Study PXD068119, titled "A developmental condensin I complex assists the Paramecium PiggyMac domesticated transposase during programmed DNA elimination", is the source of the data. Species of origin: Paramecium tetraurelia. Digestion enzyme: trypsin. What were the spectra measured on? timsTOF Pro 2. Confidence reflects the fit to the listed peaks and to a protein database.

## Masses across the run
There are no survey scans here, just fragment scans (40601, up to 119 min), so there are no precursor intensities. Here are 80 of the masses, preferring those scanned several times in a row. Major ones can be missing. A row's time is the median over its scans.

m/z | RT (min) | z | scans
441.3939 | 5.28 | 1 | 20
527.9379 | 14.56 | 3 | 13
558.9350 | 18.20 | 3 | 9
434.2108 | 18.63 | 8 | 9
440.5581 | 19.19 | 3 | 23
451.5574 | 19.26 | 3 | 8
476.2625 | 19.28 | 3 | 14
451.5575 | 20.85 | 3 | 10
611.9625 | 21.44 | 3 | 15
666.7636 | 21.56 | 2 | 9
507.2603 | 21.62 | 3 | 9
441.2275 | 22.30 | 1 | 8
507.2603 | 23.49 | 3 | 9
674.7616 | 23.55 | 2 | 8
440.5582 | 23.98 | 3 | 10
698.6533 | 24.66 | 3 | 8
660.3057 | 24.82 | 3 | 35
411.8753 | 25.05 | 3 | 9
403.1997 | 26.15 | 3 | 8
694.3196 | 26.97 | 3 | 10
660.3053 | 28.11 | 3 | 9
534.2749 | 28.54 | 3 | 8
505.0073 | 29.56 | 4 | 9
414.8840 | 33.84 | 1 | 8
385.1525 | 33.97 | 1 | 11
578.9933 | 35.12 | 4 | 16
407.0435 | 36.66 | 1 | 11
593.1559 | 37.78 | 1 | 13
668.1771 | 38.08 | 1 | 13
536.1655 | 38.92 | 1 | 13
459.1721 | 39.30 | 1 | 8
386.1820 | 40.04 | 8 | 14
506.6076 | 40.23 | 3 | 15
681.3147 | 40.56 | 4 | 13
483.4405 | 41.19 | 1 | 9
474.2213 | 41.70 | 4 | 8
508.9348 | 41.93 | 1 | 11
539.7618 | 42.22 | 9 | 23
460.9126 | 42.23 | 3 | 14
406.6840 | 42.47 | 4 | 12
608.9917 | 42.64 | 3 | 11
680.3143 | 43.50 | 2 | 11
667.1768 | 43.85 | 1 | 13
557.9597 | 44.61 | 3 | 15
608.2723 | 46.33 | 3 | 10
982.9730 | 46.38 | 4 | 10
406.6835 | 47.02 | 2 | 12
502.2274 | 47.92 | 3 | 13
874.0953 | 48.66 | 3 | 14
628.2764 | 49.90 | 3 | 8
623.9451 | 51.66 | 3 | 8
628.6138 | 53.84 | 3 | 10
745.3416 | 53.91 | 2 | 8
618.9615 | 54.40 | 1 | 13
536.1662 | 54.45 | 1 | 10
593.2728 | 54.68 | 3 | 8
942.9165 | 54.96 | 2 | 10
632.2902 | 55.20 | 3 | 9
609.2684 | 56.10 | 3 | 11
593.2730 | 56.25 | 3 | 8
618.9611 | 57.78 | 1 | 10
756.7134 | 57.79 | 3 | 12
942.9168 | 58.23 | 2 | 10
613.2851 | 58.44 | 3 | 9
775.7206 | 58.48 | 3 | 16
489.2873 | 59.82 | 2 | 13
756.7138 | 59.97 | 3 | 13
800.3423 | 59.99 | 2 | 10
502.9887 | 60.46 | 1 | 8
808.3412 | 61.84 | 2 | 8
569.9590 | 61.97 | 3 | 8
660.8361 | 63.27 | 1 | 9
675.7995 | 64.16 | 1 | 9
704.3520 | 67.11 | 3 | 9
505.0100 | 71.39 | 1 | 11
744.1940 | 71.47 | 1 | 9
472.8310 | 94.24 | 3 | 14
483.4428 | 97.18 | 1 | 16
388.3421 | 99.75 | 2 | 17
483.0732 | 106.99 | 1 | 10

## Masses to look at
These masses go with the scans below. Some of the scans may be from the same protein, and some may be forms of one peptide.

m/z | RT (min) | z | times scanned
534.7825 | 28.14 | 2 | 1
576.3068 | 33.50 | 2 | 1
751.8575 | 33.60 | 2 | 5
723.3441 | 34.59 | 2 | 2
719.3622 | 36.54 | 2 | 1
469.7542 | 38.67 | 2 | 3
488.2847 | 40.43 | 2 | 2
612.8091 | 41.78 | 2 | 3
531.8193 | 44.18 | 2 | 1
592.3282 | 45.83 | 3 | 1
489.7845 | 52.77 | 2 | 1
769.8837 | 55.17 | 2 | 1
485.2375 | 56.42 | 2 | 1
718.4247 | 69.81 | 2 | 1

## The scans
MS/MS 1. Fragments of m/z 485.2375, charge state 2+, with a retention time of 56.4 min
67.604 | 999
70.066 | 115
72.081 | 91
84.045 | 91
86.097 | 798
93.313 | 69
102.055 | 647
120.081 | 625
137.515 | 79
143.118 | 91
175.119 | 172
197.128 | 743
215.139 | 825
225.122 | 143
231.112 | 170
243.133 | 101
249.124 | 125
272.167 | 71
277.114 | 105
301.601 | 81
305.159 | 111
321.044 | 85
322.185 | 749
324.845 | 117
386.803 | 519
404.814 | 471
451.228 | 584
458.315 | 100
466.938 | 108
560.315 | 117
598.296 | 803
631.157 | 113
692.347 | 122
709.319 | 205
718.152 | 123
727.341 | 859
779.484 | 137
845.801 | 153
What each peak is:
175.119,y1 +R
322.185,y2 +F
451.228,y3 +E
598.296,y4 +F
727.341,y5 +E
243.133,b2 +EL
305.159,y2-NH3
709.319,y5-H2O
225.122,b2-H2O
102.055,a1
215.139,a2
84.045,E-H2O immonium
86.097,L/I immonium
120.081,F immonium
Likeliest peptide: ELEFEFR 99%
From: a variant or close relative of 40S ribosomal protein S7 (GSPATT00027803001, A0BE05)

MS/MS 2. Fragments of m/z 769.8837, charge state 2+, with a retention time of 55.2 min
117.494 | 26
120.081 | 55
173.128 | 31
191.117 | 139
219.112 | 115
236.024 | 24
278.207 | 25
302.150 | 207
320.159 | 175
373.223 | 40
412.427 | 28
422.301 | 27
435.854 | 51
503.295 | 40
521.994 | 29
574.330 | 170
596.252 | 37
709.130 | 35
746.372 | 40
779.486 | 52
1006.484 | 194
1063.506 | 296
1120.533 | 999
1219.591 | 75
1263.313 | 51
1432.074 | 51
What each peak is:
503.295,y5
574.330,y6 +A
746.372,y8 +GD
1006.484,y10 +PY
1063.506,y11 +G
1120.533,y12 +G
1219.591,y13 +V
219.112,b2 +AF
320.159,b3 +T
302.150,b3-H2O
191.117,a2
120.081,F immonium
Likeliest peptide: AFTVGGPYGDAGLTGR 99%
From: S-adenosylmethionine synthase (GSPATT00004929001, A0BJ39)

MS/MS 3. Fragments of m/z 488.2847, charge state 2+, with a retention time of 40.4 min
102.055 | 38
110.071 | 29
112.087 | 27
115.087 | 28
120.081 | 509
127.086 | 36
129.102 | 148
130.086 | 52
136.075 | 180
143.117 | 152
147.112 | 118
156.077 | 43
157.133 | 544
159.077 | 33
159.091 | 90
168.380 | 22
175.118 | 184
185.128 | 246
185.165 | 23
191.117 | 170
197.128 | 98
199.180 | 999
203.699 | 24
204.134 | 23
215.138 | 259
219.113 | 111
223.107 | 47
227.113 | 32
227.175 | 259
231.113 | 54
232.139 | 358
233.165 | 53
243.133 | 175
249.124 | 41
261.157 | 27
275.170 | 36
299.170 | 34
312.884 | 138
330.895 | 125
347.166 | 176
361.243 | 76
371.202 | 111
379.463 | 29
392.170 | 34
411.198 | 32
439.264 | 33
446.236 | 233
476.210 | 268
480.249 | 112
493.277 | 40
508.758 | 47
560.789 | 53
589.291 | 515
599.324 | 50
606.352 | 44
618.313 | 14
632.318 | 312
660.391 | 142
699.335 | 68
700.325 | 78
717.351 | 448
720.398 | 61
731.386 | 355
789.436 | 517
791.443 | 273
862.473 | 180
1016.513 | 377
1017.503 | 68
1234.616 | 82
What each peak is:
147.112,y1 +K
275.170,y2 +Q
493.277,y4 +FA
606.352,y5 +L
720.398,y6 +N
791.443,y7 +A
862.473,y8 +A
185.128,b2 +IA
129.102,y1-H2O
130.086,y1-NH3
157.133,a2
299.170,internal-ANL
446.236,internal-ANLF
120.081,F immonium
Likeliest peptide: IAANLFAQK 99%
From: ADP,ATP carrier protein (GSPATT00006306001, A0C4U0)

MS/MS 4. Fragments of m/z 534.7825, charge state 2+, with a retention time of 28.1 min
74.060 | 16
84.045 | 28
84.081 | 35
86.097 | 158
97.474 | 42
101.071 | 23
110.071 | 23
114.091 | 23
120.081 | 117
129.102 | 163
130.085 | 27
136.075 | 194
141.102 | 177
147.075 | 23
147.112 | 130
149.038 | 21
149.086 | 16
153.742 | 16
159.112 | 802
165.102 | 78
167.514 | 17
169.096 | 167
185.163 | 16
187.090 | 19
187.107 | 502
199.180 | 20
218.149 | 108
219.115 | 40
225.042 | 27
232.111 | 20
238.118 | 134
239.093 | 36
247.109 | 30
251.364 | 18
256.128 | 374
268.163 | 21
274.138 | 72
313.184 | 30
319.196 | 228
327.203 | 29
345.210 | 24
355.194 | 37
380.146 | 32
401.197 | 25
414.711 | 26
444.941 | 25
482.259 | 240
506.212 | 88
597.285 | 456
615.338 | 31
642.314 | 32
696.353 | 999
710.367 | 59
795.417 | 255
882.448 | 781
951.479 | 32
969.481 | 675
What each peak is:
147.112,y1 +K
218.149,y2 +A
319.196,y3 +T
482.259,y4 +Y
597.285,y5 +D
696.353,y6 +V
795.417,y7 +V
882.448,y8 +S
969.481,y9 +S
187.107,b2 +VS
274.138,b3 +S
129.102,y1-H2O
130.085,y1-NH3
951.479,y9-H2O
169.096,b2-H2O
256.128,b3-H2O
355.194,b4-H2O
159.112,a2
380.146,internal-DYT
74.060,T immonium
84.081,K-NH3 immonium
136.075,Y immonium
Likeliest peptide: VSSVVDYTAK 99%
From: a variant or close relative of 40S ribosomal protein S7 (GSPATT00027803001, A0BE05)

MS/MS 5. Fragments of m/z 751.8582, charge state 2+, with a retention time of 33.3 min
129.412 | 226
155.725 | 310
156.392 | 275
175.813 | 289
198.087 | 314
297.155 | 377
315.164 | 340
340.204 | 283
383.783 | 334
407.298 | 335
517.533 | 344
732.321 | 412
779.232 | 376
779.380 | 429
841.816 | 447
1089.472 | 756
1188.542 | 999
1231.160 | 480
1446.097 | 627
What each peak is:
732.321,y6
1089.472,y9 +ELD
1188.542,y10 +V
315.164,b3 +NTV
198.087,b2-H2O
297.155,b3-H2O
Likeliest peptide: NTVVELDGD(cam)EQAR 20%; alternatively NTVVELDGDE(cam)QAR 15%; alternatively anything else 65%
Positional isomers that this scan does not fully resolve.
From: Isocitrate dehydrogenase [NADP] (GSPATT00005218001, A0BPK2), if the peptide is right

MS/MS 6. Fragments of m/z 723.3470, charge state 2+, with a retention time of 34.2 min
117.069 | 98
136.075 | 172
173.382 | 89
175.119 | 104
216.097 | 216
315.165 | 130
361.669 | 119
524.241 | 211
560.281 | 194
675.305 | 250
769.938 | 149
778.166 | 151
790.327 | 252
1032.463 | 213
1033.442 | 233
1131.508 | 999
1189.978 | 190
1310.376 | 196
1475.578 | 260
What each peak is:
175.119,y1 +R
675.305,y6
790.327,y7 +D
1032.463,y9 +EL
1131.508,y10 +V
216.097,b2 +NT
315.165,b3 +V
Likeliest peptide: NTVVELDGDEQAR 99%
From: Isocitrate dehydrogenase [NADP] (GSPATT00005218001, A0BPK2)

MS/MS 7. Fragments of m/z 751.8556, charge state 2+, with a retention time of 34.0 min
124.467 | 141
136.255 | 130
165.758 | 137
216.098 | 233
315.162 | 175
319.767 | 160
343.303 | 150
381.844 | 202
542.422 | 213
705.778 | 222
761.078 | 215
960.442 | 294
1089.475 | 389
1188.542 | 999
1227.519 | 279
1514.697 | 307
What each peak is:
960.442,y8
1089.475,y9 +E
1188.542,y10 +V
216.098,b2 +NT
315.162,b3 +V
Likeliest peptide: NTVVELD(cam)GDEQAR 15%; alternatively NTVVELDGD(cam)EQAR 15%; alternatively NTVVELDGDE(cam)QAR 10%; alternatively anything else 60%
Positional isomers that this scan does not fully resolve.
From: Isocitrate dehydrogenase [NADP] (GSPATT00005218001, A0BPK2), if the peptide is right

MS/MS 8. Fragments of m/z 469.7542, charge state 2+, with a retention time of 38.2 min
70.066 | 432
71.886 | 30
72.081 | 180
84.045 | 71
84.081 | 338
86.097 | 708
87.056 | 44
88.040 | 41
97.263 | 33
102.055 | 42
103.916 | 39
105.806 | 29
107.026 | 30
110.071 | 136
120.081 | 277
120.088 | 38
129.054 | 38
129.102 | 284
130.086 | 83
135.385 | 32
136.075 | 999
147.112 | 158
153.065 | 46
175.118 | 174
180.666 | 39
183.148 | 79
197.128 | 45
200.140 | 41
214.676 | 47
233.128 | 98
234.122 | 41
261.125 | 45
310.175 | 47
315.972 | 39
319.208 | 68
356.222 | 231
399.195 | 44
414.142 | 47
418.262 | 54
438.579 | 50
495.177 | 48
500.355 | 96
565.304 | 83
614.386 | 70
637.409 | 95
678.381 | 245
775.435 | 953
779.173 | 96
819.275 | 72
What each peak is:
147.112,y1 +K
418.262,y4 +LGT
565.304,y5 +M(ox)
678.381,y6 +L
775.435,y7 +P
261.125,b2 +YP
129.102,y1-H2O
130.086,y1-NH3
614.386,y6-CH4SO
233.128,a2
70.066,P immonium
84.081,K-NH3 immonium
86.097,L/I immonium
136.075,Y immonium
Likeliest peptide: YPLM(ox)LGTK 98%
From: Isocitrate dehydrogenase [NADP] (GSPATT00005218001, A0BPK2)

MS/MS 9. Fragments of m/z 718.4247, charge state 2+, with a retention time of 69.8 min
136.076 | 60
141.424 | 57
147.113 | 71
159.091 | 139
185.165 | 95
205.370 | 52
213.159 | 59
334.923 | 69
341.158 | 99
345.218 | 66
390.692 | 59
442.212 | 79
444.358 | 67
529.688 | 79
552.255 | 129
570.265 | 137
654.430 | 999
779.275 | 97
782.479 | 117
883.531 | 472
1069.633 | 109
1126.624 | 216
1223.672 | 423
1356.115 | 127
What each peak is:
345.218,y3 +IGR
654.430,y6 +PIV
782.479,y7 +Q
883.531,y8 +T
1069.633,y9 +W
1126.624,y10 +G
1223.672,y11 +P
213.159,b2 +LV
185.165,a2
341.158,internal-PGW
570.265,internal-PGWTQ
159.091,W immonium
Likeliest peptide: LVPGWTQPIVIGR 99%
From: Isocitrate dehydrogenase [NADP] (GSPATT00005218001, A0BPK2)

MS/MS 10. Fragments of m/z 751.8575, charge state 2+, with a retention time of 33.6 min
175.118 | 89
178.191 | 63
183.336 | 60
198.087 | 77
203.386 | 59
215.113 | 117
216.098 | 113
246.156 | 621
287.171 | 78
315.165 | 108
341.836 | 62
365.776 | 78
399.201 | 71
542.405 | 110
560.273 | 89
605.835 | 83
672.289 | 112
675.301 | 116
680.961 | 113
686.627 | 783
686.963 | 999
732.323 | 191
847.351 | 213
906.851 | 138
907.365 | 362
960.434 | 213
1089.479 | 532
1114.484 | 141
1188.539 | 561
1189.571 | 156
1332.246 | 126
Relative to scan 6, the neutral mass is about 57.02 Da heavier. Recurring here: scan 6's b2, b3 and y1. Shifted by that mass: that scan's y6 to 732.323, y7 to 847.351, y9 to 1089.479, y10 to 1188.539.
What each peak is:
175.118,y1 +R
246.156,y2 +A
560.273,y4 +E(cam)Q
675.301,y5 +D
732.323,y6 +G
847.351,y7 +D
960.434,y8 +L
1089.479,y9 +E
1188.539,y10 +V
216.098,b2 +NT
315.165,b3 +V
198.087,b2-H2O
287.171,a3
Likeliest peptide: NTVVELDGDE(cam)QAR 65%; alternatively NTVVELDGD(cam)EQAR 10%; alternatively anything else 25%
Positional isomers that this scan does not fully resolve.
From: Isocitrate dehydrogenase [NADP] (GSPATT00005218001, A0BPK2), if the peptide is right

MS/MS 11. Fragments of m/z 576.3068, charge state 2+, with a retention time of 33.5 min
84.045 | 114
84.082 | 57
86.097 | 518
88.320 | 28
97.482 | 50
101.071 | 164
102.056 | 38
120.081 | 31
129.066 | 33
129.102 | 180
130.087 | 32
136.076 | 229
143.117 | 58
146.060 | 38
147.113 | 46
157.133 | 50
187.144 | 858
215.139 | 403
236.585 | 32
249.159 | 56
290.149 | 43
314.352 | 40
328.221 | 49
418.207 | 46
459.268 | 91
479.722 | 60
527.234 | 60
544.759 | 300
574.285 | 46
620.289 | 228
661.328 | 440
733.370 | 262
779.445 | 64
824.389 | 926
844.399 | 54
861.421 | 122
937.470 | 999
What each peak is:
459.268,y4
574.285,y5 +D
661.328,y6 +S
824.389,y7 +Y
937.470,y8 +I
215.139,b2 +TI
328.221,b3 +I
187.144,a2
84.045,Q-NH3 immonium
86.097,L/I immonium
101.071,Q immonium
136.076,Y immonium
Likeliest peptide: TIIYSDVQGR 99%
From: ADP,ATP carrier protein (GSPATT00006306001, A0C4U0)

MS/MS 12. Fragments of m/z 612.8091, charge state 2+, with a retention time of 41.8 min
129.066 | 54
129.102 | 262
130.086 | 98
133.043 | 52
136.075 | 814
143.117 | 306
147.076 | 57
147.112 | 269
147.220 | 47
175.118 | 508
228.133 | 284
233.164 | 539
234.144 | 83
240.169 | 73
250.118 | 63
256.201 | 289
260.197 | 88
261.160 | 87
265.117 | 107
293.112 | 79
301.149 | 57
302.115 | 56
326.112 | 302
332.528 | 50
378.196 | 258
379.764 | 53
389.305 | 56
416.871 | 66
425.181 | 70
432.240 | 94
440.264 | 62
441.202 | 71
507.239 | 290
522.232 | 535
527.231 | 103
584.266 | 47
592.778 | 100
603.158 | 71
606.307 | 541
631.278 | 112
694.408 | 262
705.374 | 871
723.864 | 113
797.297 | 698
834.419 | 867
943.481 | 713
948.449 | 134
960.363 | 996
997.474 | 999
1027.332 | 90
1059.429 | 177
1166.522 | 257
What each peak is:
147.112,y1 +K
234.144,y2 +S
378.196,y4 +GS
507.239,y5 +E
606.307,y6 +V
705.374,y7 +V
834.419,y8 +E
997.474,y9 +Y
228.133,b3 +GGI
129.102,y1-H2O
130.086,y1-NH3
265.117,internal-YE-CO
293.112,internal-YE
136.075,Y immonium
Likeliest peptide: GGIYEVVEGSSK 99%
From: Peptidase C1A papain C-terminal domain-containing protein (GSPATT00009658001, A0CRC6)

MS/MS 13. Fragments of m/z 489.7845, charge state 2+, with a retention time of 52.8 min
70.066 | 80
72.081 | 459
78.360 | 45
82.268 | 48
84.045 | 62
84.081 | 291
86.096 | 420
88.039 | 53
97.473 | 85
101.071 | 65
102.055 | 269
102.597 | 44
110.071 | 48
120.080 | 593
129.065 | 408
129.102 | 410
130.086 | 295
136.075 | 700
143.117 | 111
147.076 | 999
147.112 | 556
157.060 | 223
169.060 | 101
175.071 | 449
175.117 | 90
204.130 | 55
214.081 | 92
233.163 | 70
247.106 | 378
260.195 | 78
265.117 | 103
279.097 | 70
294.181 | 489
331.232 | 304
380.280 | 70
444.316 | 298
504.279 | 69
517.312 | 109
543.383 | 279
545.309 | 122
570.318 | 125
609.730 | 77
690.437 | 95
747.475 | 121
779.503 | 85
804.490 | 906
What each peak is:
147.112,y1 +K
260.195,y2 +L
331.232,y3 +A
444.316,y4 +L
543.383,y5 +V
747.475,y7 +GF
804.490,y8 +G
175.071,b2 +SS
129.102,y1-H2O
130.086,y1-NH3
157.060,b2-H2O
214.081,b3-H2O
147.076,a2
72.081,V immonium
84.081,K-NH3 immonium
86.096,L/I immonium
120.080,F immonium
Likeliest peptide: SSGGFVLALK 99%
From: Isocitrate dehydrogenase [NADP] (GSPATT00005218001, A0BPK2)

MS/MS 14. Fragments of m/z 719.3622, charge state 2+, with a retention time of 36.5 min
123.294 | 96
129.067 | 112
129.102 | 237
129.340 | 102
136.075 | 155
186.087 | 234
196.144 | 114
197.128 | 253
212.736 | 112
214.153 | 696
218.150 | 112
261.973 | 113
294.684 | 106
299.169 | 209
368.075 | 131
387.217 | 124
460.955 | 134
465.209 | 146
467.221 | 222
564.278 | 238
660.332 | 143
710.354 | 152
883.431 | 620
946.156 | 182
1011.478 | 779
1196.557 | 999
What each peak is:
218.150,y2 +AK
465.209,y4 +C(cam)S
564.278,y5 +V
883.431,y8 +YGV
1011.478,y10 +GA
1196.557,y12 +GQ
299.169,b3 +QIG
129.102,y1-H2O
467.221,b5-NH3
214.153,a2
710.354,p-H2O(2+)
129.067,internal-GA
186.087,internal-GQ
136.075,Y immonium
Likeliest peptide: QIGQGAYGVVC(cam)SAK 99%
From: Mitogen-activated protein kinase (GSPATT00023571001, A0E527)

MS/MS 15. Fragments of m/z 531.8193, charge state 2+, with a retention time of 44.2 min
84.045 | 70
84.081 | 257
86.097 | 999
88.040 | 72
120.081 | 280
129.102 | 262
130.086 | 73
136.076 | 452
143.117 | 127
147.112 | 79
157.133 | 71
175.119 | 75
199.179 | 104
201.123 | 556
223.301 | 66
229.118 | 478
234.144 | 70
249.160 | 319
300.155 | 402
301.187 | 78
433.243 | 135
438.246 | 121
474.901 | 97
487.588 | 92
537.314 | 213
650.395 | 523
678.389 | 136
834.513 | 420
What each peak is:
147.112,y1 +K
301.187,y3 +GP
438.246,y4 +H
537.314,y5 +V
650.395,y6 +I
834.513,y8 +AL
229.118,b2 +DL
300.155,b3 +A
129.102,y1-H2O
130.086,y1-NH3
88.040,a1
201.123,a2
84.081,K-NH3 immonium
86.097,L/I immonium
Likeliest peptide: DLALIVHGPK 99%
From: Isocitrate dehydrogenase [NADP] (GSPATT00005218001, A0BPK2)

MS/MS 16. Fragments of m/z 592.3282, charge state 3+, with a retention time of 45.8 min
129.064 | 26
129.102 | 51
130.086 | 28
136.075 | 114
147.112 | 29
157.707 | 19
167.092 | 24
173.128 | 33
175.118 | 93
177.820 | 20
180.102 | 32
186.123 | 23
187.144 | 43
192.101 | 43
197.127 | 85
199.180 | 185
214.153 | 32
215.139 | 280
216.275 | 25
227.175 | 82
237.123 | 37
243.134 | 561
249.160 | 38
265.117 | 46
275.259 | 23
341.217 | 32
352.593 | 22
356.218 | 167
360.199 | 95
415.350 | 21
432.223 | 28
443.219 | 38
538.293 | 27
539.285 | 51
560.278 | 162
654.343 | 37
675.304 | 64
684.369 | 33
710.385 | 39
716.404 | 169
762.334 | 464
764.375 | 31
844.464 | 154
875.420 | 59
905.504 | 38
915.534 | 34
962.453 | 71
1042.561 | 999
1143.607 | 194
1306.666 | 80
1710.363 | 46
What each peak is:
175.118,y1 +R
716.404,y6
844.464,y7 +Q
1042.561,y9 +PT
1143.607,y10 +T
1306.666,y11 +Y
710.385,y12(2+) +I
243.134,b2 +LE
356.218,b3 +L
215.139,a2
199.180,internal-LI-CO
227.175,internal-LI
237.123,internal-YT-CO
265.117,internal-YT
136.075,Y immonium
Likeliest peptide: LELIYTPTQGEQVKR 99%
From: Isocitrate dehydrogenase [NADP] (GSPATT00005218001, A0BPK2)

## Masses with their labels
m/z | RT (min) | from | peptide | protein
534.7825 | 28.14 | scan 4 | VSSVVDYTAK | a variant or close relative of 40S ribosomal protein S7 (A0BE05)
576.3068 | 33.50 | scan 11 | TIIYSDVQGR | ADP,ATP carrier protein (A0C4U0)
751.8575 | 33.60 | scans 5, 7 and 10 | NTVVELDGDE(cam)QAR (uncertain) | Isocitrate dehydrogenase [NADP] (A0BPK2), if the peptide is right
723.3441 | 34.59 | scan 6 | NTVVELDGDEQAR | Isocitrate dehydrogenase [NADP] (A0BPK2)
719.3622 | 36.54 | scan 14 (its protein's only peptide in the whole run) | QIGQGAYGVVC(cam)SAK | Mitogen-activated protein kinase (A0E527) (rests on one peptide)
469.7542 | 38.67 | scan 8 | YPLM(ox)LGTK | Isocitrate dehydrogenase [NADP] (A0BPK2)
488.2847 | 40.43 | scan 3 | IAANLFAQK | ADP,ATP carrier protein (A0C4U0)
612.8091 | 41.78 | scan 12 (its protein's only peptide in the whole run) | GGIYEVVEGSSK | Peptidase C1A papain C-terminal domain-containing protein (A0CRC6) (rests on one peptide)
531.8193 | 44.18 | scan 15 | DLALIVHGPK | Isocitrate dehydrogenase [NADP] (A0BPK2)
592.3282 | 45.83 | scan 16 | LELIYTPTQGEQVKR | Isocitrate dehydrogenase [NADP] (A0BPK2)
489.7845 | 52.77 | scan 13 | SSGGFVLALK | Isocitrate dehydrogenase [NADP] (A0BPK2)
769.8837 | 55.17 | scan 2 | AFTVGGPYGDAGLTGR | S-adenosylmethionine synthase (A0BJ39)
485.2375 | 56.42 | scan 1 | ELEFEFR | a variant or close relative of 40S ribosomal protein S7 (A0BE05)
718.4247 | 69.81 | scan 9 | LVPGWTQPIVIGR | Isocitrate dehydrogenase [NADP] (A0BPK2)

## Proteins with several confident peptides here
- Scans 1 and 4: 2 peptides of 40S ribosomal protein S7 (GSPATT00027803001, A0BE05) or of its close relatives.
- Scans 3 and 11: 2 peptides of ADP,ATP carrier protein (GSPATT00006306001, A0C4U0). These scans cover residues 172-181 and 268-276 of its 333 residues.
- Scans 6, 8, 9, 13, 15 and 16: 6 peptides of Isocitrate dehydrogenase [NADP] (GSPATT00005218001, A0BPK2). These scans cover residues 21-33, 133-145, 165-179, 217-224, 273-282 and 386-395 of its 423 residues. Scans 5, 7 and 10 may belong here too.